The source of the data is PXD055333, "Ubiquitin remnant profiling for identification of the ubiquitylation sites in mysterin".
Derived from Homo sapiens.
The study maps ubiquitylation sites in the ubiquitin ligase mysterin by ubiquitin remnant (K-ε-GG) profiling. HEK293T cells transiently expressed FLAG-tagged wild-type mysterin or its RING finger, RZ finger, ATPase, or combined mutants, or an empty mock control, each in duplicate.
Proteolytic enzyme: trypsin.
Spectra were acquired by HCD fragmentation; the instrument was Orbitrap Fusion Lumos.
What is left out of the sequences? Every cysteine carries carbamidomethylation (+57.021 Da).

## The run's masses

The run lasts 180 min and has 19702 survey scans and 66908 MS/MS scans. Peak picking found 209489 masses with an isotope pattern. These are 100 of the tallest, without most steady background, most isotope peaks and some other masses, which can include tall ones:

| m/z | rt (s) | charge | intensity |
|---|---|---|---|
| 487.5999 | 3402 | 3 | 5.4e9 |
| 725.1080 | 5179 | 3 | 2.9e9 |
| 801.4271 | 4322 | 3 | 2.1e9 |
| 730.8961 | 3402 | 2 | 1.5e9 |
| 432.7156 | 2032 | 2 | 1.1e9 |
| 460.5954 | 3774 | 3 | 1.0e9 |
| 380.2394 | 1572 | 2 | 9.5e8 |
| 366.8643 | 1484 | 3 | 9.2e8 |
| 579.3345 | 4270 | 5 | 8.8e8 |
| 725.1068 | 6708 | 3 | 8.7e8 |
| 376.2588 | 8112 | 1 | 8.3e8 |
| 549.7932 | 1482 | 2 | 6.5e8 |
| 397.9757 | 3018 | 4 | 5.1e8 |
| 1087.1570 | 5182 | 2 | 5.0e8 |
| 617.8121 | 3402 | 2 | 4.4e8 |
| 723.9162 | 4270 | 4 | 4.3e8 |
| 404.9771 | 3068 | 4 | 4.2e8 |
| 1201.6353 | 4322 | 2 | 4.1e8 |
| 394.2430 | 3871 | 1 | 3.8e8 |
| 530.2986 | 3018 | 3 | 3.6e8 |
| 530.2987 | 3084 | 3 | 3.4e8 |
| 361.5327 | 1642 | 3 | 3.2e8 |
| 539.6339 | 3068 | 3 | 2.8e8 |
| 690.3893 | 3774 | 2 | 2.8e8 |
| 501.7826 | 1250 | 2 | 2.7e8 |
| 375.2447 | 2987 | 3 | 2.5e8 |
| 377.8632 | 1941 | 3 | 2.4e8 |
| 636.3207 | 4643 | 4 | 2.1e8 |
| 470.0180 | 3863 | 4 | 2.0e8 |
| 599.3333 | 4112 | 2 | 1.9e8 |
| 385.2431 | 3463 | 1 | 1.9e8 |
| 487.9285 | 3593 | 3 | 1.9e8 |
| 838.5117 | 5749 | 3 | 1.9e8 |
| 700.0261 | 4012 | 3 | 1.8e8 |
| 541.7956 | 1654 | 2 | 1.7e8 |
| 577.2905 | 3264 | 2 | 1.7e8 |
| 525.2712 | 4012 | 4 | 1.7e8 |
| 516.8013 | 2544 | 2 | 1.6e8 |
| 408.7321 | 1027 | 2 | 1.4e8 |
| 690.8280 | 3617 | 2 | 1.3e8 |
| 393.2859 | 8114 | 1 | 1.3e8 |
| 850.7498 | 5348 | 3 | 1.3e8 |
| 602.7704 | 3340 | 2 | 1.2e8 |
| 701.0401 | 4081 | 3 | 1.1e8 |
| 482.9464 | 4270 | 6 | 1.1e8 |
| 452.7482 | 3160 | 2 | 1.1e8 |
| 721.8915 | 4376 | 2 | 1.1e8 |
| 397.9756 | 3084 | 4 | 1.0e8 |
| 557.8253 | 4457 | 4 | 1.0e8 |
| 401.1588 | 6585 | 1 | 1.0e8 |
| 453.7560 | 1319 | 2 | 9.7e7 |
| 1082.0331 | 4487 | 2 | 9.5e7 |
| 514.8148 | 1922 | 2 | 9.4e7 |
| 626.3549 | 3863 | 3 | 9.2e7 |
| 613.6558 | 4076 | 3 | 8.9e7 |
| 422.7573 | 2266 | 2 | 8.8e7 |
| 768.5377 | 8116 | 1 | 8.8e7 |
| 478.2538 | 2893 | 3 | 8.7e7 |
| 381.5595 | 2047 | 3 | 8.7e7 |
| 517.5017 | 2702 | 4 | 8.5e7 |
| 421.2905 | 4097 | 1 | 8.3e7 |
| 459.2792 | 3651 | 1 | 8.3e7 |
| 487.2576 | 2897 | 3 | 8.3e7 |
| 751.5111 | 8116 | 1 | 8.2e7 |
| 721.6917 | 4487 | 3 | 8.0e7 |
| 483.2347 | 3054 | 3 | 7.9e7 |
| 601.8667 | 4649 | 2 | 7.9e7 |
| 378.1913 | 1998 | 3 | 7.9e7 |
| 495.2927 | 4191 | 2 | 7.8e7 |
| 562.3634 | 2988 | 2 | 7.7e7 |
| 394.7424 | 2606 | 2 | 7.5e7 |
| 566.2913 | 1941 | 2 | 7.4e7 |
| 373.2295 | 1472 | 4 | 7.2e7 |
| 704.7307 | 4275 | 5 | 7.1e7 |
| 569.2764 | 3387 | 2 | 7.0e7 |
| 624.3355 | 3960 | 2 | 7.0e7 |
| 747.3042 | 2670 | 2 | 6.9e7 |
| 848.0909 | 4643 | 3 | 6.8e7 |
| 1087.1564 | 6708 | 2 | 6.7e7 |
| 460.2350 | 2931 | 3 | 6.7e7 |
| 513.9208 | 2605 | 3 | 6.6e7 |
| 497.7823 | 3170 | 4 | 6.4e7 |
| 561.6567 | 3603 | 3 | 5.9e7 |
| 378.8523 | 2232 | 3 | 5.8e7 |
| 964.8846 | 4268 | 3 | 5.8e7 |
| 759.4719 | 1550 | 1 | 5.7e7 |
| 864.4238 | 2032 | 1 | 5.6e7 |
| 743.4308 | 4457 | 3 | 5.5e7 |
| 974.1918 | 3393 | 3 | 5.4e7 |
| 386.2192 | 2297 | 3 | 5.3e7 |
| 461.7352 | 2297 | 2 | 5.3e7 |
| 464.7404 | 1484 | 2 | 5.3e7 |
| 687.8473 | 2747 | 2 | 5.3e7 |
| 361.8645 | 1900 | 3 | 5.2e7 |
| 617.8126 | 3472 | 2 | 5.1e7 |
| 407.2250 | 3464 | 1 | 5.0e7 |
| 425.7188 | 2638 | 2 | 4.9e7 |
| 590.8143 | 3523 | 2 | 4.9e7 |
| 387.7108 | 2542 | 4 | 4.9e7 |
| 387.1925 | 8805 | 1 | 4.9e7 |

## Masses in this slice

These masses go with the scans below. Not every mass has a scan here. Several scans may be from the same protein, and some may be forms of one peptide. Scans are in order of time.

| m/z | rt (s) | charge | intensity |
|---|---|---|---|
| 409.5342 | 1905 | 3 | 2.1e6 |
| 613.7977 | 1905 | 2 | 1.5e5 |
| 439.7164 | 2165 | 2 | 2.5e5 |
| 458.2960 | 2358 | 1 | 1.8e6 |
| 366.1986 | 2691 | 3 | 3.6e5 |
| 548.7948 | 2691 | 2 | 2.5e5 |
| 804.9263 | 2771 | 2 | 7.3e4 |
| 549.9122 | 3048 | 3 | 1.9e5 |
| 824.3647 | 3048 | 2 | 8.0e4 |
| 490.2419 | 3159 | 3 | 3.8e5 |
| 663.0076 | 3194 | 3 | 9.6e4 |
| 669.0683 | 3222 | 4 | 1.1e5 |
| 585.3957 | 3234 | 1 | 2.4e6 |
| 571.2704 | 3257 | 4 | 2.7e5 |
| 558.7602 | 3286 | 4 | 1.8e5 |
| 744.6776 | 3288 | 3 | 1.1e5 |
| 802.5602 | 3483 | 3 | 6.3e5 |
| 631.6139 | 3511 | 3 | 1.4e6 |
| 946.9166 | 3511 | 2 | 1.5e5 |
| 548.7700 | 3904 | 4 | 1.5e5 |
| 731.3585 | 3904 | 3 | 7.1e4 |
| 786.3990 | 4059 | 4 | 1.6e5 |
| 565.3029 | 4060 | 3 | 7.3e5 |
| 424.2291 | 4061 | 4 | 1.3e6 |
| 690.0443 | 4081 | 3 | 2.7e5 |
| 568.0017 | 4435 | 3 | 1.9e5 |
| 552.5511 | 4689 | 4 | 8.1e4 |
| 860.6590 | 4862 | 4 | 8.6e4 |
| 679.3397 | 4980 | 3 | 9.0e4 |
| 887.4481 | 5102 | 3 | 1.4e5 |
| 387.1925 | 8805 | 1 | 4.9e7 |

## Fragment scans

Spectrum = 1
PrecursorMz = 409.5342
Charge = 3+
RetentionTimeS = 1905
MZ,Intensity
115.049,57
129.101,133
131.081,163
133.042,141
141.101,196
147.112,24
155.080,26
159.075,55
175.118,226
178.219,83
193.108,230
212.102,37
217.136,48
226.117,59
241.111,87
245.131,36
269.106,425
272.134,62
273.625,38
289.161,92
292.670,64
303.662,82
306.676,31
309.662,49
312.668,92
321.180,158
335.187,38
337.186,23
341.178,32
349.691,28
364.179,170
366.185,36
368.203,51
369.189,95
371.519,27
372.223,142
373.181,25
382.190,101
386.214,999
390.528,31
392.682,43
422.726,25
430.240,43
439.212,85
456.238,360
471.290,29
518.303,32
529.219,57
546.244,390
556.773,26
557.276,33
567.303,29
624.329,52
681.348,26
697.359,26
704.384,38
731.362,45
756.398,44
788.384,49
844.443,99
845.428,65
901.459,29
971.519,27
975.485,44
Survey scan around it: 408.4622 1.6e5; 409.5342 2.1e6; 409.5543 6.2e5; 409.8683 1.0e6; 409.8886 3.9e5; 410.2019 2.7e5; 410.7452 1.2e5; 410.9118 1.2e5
Leading candidate: HMLGK(gg)CPNR (prob. 99%)
Peak annotations:
y3: 386.21
b2: 269.11
y4: 546.24
y1: 175.12
b3-H2O: 364.18
imm C(cam): 133.04
b3: 382.19
y3-NH3: 369.19
y2: 289.16
a2: 241.11
b4: 439.21
y2-NH3: 272.13
y4-NH3: 529.22
y3-H2O: 368.20
y5: 788.38
internal ML-CO: 217.14
y4^2: 273.63
internal PN: 212.10
internal ML: 245.13
b5^2: 341.18
b5: 681.35

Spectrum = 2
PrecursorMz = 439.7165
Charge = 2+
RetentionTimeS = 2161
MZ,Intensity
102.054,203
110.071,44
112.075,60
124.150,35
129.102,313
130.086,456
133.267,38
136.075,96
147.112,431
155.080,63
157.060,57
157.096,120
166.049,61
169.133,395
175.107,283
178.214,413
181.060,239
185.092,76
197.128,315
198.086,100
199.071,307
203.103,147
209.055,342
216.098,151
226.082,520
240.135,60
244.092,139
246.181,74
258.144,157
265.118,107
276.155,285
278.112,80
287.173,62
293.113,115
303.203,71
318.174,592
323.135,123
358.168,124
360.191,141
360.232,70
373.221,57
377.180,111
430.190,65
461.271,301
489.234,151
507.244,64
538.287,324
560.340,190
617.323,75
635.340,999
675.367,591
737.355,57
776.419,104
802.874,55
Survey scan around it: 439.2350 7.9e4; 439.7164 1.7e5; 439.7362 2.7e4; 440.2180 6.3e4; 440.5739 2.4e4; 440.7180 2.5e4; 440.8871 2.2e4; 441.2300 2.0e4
Leading candidate: ENPVYEK (prob. 45%) / other (prob. 55%)
Peak annotations:
y5: 635.34
y5^2: 318.17
b2-H2O: 226.08
y1-NH3: 130.09
y1: 147.11
internal PV-CO: 169.13
y4: 538.29
internal PV: 197.13
y1-H2O: 129.10
y2: 276.16
a1: 102.05
y2-H2O: 258.14
internal PVYE: 489.23
a2: 216.10
internal PVY: 360.19
b2: 244.09
b3-H2O: 323.14
internal YE: 293.11
internal YE-CO: 265.12
imm Y: 136.08
y5-H2O: 617.32

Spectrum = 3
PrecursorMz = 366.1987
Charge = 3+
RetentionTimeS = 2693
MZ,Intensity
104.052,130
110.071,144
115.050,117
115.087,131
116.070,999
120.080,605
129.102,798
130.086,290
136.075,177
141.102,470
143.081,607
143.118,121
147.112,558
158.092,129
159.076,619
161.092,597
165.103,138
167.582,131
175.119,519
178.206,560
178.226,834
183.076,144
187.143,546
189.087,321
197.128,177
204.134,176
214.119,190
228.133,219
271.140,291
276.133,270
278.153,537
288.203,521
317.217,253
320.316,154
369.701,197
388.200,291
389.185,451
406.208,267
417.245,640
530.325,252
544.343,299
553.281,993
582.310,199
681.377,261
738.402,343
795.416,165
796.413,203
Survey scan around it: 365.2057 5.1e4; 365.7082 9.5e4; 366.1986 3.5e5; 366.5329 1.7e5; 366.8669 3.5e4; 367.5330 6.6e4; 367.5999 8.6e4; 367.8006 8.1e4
Leading candidate: STIK(gg)FQMK (prob. 99%)
Peak annotations:
y4: 553.28
y1-H2O: 129.10
imm F: 120.08
a2: 161.09
y1: 147.11
y2: 278.15
y3-NH3: 389.19
b2: 189.09
y3-H2O: 388.20
y1-NH3: 130.09
y3: 406.21
y5: 795.42
imm M: 104.05

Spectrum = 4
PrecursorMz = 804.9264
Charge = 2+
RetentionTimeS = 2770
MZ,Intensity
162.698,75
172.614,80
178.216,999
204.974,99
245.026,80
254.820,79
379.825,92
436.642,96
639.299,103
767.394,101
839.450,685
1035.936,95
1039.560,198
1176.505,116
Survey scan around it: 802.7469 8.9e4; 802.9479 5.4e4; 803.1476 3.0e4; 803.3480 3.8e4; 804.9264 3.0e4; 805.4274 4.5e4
Leading candidate: GAVDGGLSIPHSTK(gg)R (prob. 60%) / other (prob. 40%)
Peak annotations:
y6: 839.45
y8: 1039.56
b8-H2O: 639.30

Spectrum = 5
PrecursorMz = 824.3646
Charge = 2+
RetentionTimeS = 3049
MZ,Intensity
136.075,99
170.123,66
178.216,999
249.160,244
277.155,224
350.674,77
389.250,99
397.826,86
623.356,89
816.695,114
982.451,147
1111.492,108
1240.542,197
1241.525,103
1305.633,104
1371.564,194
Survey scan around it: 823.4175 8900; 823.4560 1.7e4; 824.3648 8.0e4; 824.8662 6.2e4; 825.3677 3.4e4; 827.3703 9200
Leading candidate: YLMEEDEDAYK(gg)K (prob. 90%) / YLMEEDEDAYKK(gg) (prob. 5%)
Localization is not certain.
Peak annotations under the best match:
a2: 249.16
b2: 277.16
y9: 1240.54
y10: 1371.56
y7: 982.45
y8: 1111.49
imm Y: 136.08
y2: 389.25
y4: 623.36

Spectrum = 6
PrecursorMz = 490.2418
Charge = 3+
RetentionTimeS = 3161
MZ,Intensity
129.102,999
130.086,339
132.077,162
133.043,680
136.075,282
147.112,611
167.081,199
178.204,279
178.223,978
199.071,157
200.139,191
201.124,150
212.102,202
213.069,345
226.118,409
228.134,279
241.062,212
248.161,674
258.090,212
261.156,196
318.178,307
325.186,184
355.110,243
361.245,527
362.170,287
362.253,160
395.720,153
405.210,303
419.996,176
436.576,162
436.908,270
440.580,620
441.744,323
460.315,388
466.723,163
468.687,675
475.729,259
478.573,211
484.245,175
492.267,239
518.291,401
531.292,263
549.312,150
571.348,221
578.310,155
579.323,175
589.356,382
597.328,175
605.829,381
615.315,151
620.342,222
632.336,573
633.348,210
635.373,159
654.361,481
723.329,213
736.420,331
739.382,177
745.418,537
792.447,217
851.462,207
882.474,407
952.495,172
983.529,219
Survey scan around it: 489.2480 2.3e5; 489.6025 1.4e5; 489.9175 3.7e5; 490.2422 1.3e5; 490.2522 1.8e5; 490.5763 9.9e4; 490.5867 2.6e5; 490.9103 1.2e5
Leading candidate: NCK(gg)TDFEVLTK (prob. 99%)
Peak annotations:
y1-H2O: 129.10
imm C(cam): 133.04
y2: 248.16
y1: 147.11
y3: 361.25
y4: 460.32
y5: 589.36
y1-NH3: 130.09
y6: 736.42
y5-H2O: 571.35
y7: 851.46
prec-H2O^3: 484.25
y8: 952.50
Likely also present: CPNLTHLNLSGNK (3+, m/z 489.92): b2 258.09, y2 261.16, y3 318.18, y4 405.21, y5 518.29, y6 632.34, b6 723.33, y7 745.42, y8 882.47, y9 983.53

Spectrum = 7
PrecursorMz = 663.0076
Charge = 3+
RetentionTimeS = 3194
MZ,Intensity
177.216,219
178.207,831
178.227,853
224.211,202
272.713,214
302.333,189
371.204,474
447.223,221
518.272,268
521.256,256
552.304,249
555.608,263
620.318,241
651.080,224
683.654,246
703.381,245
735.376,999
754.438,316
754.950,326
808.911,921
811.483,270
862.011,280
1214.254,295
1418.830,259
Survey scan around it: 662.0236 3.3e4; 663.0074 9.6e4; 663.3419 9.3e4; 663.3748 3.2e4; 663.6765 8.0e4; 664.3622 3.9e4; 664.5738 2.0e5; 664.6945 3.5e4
Leading candidate: AGK(gg)FPSLLTHNENM(ox)VAK (prob. 60%) / other (prob. 40%)
Peak annotations:
y13^2: 735.38
y14^2: 808.91
b3: 371.20
b4: 518.27
y15^3: 620.32
y4-NH3: 447.22

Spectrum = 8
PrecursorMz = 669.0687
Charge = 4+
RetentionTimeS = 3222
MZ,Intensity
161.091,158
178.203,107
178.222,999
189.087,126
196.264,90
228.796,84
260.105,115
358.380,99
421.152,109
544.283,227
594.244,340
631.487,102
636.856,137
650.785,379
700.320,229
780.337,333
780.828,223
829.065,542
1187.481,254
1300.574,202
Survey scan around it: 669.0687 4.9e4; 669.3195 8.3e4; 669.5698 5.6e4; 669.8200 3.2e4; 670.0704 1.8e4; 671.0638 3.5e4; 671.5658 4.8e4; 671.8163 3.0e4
Leading candidate: STPRPK(gg)FSVCVLGDQQHCDEAK (prob. 60%) / other (prob. 40%)
Peak annotations:
y20^3: 829.07
y11^2: 650.79
y10^2: 594.24
y13^2: 780.34
y10: 1187.48
y12^2: 700.32
y11: 1300.57
a2: 161.09
b2: 189.09

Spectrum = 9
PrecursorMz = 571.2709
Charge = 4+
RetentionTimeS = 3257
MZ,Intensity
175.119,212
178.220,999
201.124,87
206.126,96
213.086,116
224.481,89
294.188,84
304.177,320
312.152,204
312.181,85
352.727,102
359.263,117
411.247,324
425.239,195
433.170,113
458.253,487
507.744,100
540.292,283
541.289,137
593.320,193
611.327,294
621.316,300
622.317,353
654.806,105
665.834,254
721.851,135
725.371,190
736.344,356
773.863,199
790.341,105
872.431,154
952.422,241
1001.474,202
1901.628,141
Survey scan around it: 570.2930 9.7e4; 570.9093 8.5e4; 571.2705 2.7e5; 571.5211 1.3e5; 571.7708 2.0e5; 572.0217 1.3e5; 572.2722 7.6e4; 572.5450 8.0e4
Leading candidate: RFPGYDSESK(gg)EFNAEVHR (prob. 99%)
Peak annotations:
b4: 458.25
b6: 736.34
y9^2: 622.32
y3: 411.25
b2: 304.18
b5: 621.32
y5: 611.33
y4: 540.29
y10^2: 665.83
b8: 952.42
y1: 175.12
y8: 1001.47
y12^2: 773.86
y5-H2O: 593.32
y6: 725.37
y7: 872.43
y11-NH3^2: 721.85
internal PGYD: 433.17
y3^2: 206.13
y2: 312.18

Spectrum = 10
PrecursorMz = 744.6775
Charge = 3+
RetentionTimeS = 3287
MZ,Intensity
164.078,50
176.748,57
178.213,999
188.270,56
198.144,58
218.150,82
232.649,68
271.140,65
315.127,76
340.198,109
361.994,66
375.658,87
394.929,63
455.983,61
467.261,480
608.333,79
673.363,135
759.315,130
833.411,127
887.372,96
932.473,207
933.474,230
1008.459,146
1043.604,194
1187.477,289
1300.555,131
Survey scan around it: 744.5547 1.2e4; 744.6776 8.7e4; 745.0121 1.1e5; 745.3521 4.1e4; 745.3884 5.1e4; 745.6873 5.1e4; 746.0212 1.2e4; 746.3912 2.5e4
Leading candidate: PK(gg)FSVCVLGDQQHCDEAK (prob. 90%)
Peak annotations:
y10: 1187.48
b7 iso1: 933.47
b7: 932.47
b5: 673.36
y11: 1300.56
y6: 759.32
b6: 833.41
b2: 340.20
y7: 887.37
y2: 218.15

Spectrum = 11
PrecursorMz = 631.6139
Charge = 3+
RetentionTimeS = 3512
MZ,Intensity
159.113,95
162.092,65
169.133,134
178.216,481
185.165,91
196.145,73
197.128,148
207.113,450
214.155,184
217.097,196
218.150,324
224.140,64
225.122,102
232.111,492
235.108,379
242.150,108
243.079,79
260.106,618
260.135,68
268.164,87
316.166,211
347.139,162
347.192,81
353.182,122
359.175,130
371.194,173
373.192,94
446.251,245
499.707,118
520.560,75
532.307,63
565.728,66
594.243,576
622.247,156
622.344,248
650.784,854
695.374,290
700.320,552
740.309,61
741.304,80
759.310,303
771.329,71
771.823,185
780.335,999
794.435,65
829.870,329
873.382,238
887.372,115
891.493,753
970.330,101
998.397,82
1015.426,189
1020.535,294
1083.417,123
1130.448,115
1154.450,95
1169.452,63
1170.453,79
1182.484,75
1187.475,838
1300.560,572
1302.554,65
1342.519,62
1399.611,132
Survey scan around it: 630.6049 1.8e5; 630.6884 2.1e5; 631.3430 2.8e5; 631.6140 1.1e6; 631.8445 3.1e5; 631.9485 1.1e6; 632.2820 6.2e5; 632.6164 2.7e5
Relative to scan 10, the neutral mass is about 339.19 Da lighter. The peaks in common include scan 10's y2, y6, y7, y10 and y11.
Leading candidate: FSVCVLGDQQHCDEAK (prob. 99%)
Peak annotations:
y13^2: 780.34
y11^2: 650.78
y10: 1187.48
internal VC: 260.11
y10^2: 594.24
y11: 1300.56
y12^2: 700.32
internal VC-CO: 232.11
a2: 207.11
b2: 235.11
y14^2: 829.87
y2: 218.15
y6: 759.31
y15^2: 873.38
b3-H2O: 316.17
b2-H2O: 217.10
y8: 1015.43
y13-NH3^2: 771.82
internal SVC: 347.14
y5: 622.25
y12: 1399.61
internal VCV: 359.18
y8-NH3^2: 499.71
y7: 887.37
y9: 1130.45
internal CVL: 373.19
y8-NH3: 998.40
y3: 347.19
y6-H2O: 741.30
y10-NH3: 1170.45
y13^3: 520.56
y13-H2O^2: 771.33
y9^2: 565.73
y10-H2O: 1169.45

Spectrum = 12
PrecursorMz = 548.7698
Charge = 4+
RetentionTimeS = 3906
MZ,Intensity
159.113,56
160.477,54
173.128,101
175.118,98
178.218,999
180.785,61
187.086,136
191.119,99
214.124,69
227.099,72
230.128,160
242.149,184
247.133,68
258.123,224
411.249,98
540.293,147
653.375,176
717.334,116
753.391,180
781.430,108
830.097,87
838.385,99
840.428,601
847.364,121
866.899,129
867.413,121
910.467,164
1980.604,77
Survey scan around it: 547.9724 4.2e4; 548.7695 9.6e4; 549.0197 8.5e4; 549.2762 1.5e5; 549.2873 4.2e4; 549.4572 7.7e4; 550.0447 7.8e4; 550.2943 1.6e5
Leading candidate: LQAFGK(gg)ECSFEQLEHVR (prob. 99%)
Peak annotations:
b2: 242.15
y5: 653.38
y7: 910.47
y4: 540.29
y13^2: 866.90
y11^2: 717.33
y6: 781.43
y12^2: 838.39
y1: 175.12
y3: 411.25

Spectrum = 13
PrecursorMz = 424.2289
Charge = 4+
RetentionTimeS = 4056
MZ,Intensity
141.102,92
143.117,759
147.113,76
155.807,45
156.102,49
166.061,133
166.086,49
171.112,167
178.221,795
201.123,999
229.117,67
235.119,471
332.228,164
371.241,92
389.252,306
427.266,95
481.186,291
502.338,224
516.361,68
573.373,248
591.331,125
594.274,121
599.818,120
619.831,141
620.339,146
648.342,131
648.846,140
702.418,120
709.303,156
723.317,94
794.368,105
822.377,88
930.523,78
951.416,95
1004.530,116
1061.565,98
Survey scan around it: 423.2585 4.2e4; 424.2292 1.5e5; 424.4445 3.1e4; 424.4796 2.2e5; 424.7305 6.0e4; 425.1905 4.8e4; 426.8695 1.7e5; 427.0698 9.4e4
Leading candidate: AVDIPHMDIEALK(gg)K (prob. 99%)
Peak annotations:
a2: 143.12
y2: 389.25
internal PHMD: 481.19
y4: 573.37
y3: 502.34
b2: 171.11
y10^2 iso1: 648.85
y10^2: 648.34
internal PHMDI: 594.27
y9^2: 599.82
y5: 702.42
y8: 1061.57
internal ALK(gg): 427.27
internal PHMDIE: 723.32
y2-H2O: 371.24
y7: 930.52
y1: 147.11

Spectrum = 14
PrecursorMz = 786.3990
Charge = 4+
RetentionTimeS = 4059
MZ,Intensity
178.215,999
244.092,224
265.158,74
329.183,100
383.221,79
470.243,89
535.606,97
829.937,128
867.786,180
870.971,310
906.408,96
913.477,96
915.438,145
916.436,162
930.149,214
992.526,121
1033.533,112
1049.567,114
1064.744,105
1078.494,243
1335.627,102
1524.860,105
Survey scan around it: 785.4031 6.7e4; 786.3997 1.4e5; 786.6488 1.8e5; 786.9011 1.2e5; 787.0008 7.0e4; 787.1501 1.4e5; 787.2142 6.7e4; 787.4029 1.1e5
Leading candidate: GADINAPDK(gg)HHITPLLSAVYEGHVSCVK (prob. 60%) / other (prob. 40%)
Peak annotations:
y9: 1078.49
b3: 244.09
y22^3: 867.79
y8 iso1: 916.44
y8: 915.44
y15^2: 829.94
y12: 1335.63

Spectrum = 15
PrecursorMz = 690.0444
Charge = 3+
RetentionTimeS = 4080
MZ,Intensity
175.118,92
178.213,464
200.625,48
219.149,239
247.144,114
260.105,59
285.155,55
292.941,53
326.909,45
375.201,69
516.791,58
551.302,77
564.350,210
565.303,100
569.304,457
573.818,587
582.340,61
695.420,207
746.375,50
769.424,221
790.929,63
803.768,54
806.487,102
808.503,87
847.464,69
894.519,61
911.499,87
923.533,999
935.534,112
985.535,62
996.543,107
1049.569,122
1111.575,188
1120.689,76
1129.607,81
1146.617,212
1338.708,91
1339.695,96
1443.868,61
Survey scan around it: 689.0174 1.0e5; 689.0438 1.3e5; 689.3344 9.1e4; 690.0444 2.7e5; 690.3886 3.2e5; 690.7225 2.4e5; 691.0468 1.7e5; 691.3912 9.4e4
Leading candidate: VFGALK(gg)GAVDGGLSIPHSTK (prob. 90%)
Peak annotations:
y5: 569.30
a2: 219.15
y7: 769.42
y11: 1111.58
b2: 247.14
y10: 996.54
b11^2: 565.30
y14: 1338.71
y18^2: 911.50
b11: 1129.61
y5-H2O: 551.30
b4: 375.20
y16^2: 847.46
y15^2: 790.93
y5^2: 285.16

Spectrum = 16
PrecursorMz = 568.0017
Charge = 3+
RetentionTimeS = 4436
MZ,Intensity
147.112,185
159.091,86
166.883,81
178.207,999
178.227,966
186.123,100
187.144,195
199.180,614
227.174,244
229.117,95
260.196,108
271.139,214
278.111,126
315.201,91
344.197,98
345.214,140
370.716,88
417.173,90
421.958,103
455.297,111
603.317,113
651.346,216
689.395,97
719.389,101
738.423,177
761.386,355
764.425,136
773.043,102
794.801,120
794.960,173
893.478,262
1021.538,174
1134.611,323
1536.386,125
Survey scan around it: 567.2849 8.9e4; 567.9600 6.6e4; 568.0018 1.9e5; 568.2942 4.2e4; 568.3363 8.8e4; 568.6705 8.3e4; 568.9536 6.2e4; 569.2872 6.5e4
Leading candidate: LLVK(gg)LQELNYNLK (prob. 99%)
Peak annotations:
a2: 199.18
y9: 1134.61
y7: 893.48
b2: 227.17
y5: 651.35
y1: 147.11
y11^2: 738.42
y8: 1021.54
y12^2: 794.96
y6: 764.43
internal LVK(gg): 455.30
y2: 260.20

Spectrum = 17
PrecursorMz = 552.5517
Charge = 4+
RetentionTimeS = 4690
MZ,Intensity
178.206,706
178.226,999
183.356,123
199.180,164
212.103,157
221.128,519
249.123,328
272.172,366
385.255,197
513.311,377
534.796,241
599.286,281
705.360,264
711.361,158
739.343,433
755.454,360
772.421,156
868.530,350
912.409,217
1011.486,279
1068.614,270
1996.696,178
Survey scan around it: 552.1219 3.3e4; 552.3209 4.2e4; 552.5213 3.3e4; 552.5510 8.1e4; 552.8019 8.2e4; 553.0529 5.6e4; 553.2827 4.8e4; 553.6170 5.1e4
Leading candidate: K(gg)YDAFLASESLIK(gg)QIPR (prob. 35%) / other (prob. 65%)
Peak annotations:
b5: 739.34
y4: 513.31
y2: 272.17
y5: 755.45
y6: 868.53
y3: 385.26

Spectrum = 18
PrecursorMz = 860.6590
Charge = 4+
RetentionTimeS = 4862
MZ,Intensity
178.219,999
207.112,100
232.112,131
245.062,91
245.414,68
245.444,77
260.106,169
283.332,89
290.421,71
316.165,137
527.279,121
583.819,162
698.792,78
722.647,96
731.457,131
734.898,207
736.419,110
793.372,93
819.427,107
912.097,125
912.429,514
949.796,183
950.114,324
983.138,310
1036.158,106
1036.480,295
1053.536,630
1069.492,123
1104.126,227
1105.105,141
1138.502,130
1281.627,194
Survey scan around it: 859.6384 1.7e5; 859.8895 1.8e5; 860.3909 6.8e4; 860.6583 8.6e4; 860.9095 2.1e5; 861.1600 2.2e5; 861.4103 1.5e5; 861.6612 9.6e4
Leading candidate: FSVCVLGDQQHCDEAK(gg)AVDIPHMDIEALK (prob. 90%)
Peak annotations:
y9: 1053.54
y11: 1281.63
y24^3: 949.80
y10^2: 583.82
b3-H2O: 316.17
y23^3: 912.10
y9^2: 527.28
y7: 819.43
y26^3: 1036.16
a2: 207.11

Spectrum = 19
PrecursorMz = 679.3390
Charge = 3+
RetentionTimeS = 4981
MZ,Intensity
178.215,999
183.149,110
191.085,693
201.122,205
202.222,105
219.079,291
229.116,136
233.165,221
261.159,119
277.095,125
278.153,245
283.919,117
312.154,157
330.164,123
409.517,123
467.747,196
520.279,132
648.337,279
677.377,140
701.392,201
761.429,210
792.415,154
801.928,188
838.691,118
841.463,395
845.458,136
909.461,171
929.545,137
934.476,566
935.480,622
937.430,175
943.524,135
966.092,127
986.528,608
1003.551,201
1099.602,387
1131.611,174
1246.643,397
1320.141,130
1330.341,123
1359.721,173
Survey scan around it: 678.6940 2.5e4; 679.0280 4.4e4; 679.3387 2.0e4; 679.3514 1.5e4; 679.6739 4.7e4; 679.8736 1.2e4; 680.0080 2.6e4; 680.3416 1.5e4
Leading candidate: SMESIEIDQK(gg)LQEIMK (prob. 99%)
Peak annotations:
a2: 191.09
y7-NH3: 986.53
y9: 1246.64
b2: 219.08
y5: 648.34
y2: 278.15
y6: 761.43
y7: 1003.55
y8: 1131.61
y10: 1359.72
y14^2: 909.46
internal ESI-H2O: 312.15
y12-H2O^2: 792.42
y4: 520.28
internal ESI: 330.16

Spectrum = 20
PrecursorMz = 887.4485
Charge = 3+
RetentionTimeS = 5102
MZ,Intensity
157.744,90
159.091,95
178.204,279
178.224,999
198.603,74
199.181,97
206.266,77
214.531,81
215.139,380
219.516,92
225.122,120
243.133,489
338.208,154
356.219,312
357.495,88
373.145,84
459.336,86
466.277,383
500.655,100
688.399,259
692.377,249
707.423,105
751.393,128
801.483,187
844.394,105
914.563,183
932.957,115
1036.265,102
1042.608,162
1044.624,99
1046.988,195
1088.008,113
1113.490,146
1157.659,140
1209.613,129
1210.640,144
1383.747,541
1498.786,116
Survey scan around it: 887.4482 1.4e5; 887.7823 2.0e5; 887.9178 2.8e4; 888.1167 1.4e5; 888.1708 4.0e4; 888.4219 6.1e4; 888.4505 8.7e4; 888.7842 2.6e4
Leading candidate: EIILVDDYSNDPEDGALLGK(gg)IEK (prob. 80%) / EIILVDDYSNDPEDGALLGKIEK(gg) (prob. 10%)
Localization is not certain.
Peak annotations under the best match:
y12: 1383.75
b2: 243.13
a2: 215.14
b3: 356.22
y5: 688.40
y12^2: 692.38
y18^2: 1046.99
y6: 801.48
y7: 914.56
b3-H2O: 338.21
y10: 1157.66
y21^2: 1209.61
b2-H2O: 225.12
y13: 1498.79
y19-NH3^2: 1088.01

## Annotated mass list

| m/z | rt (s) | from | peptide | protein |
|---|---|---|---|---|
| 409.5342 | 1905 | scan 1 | HMLGK(gg)CPNR | ZC3HAV1L |
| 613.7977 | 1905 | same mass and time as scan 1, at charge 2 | HMLGK(gg)CPNR | ZC3HAV1L |
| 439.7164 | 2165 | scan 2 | ENPVYEK (only a guess) | RPL5, if the peptide is right |
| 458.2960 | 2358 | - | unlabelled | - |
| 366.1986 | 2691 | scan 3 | STIK(gg)FQMK | RPL10A |
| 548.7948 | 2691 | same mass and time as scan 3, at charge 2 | STIK(gg)FQMK | RPL10A |
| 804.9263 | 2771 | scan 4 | GAVDGGLSIPHSTK(gg)R (uncertain) | RPL5, if the peptide is right |
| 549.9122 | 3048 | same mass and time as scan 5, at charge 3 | YLMEEDEDAYK(gg)K (site uncertain) | RPL5 |
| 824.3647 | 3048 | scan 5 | YLMEEDEDAYK(gg)K (site uncertain) | RPL5 |
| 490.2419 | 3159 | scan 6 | NCK(gg)TDFEVLTK | MAP2K7 |
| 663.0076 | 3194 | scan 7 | AGK(gg)FPSLLTHNENM(ox)VAK (uncertain) | RPL10A, if the peptide is right |
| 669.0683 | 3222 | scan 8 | STPRPK(gg)FSVCVLGDQQHCDEAK (uncertain) | RPL10A, if the peptide is right |
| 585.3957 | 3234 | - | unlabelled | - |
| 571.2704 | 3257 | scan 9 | RFPGYDSESK(gg)EFNAEVHR | RPL5 |
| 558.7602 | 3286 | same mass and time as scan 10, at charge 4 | PK(gg)FSVCVLGDQQHCDEAK | RPL10A |
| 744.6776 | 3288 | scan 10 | PK(gg)FSVCVLGDQQHCDEAK | RPL10A |
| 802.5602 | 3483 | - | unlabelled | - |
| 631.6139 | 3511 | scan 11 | FSVCVLGDQQHCDEAK | RPL10A |
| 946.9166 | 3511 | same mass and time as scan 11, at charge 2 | FSVCVLGDQQHCDEAK | RPL10A |
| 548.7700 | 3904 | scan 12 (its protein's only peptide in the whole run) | LQAFGK(gg)ECSFEQLEHVR | CCDC28B (rests on one peptide) |
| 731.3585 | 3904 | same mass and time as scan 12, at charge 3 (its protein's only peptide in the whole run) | LQAFGK(gg)ECSFEQLEHVR | CCDC28B (rests on one peptide) |
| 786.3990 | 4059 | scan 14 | GADINAPDK(gg)HHITPLLSAVYEGHVSCVK (uncertain) | MTPN, if the peptide is right |
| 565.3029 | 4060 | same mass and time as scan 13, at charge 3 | AVDIPHMDIEALK(gg)K | RPL10A |
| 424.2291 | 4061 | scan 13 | AVDIPHMDIEALK(gg)K | RPL10A |
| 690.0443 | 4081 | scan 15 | VFGALK(gg)GAVDGGLSIPHSTK | RPL5 |
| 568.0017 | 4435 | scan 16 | LLVK(gg)LQELNYNLK | STAT1 |
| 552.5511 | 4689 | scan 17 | K(gg)YDAFLASESLIK(gg)QIPR (only a guess) | RPL10A, if the peptide is right |
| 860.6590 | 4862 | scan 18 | FSVCVLGDQQHCDEAK(gg)AVDIPHMDIEALK | RPL10A |
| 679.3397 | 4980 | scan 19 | SMESIEIDQK(gg)LQEIMK | MAP2K7 |
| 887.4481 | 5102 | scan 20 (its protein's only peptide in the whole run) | EIILVDDYSNDPEDGALLGK(gg)IEK (site uncertain) | GALNT2 (rests on one peptide) |
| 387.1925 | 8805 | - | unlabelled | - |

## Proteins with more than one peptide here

- Scans 3, 10, 11, 13 and 18: 5 peptides of Large ribosomal subunit protein uL1 (RPL10A, P62906). These scans cover residues 61-92 and 153-160 of its 217 residues. Scans 7, 8 and 17 may belong here too.
- Scans 5, 9 and 15: 3 peptides of Large ribosomal subunit protein uL18 (RPL5, P46777). These scans cover residues 159-196 and 210-221 of its 297 residues. Scans 2 and 4 may belong here too.
- Scans 6 and 19: 2 peptides of Dual specificity mitogen-activated protein kinase kinase 7 (MAP2K7, O14733). These scans cover residues 86-101 and 324-334 of its 419 residues.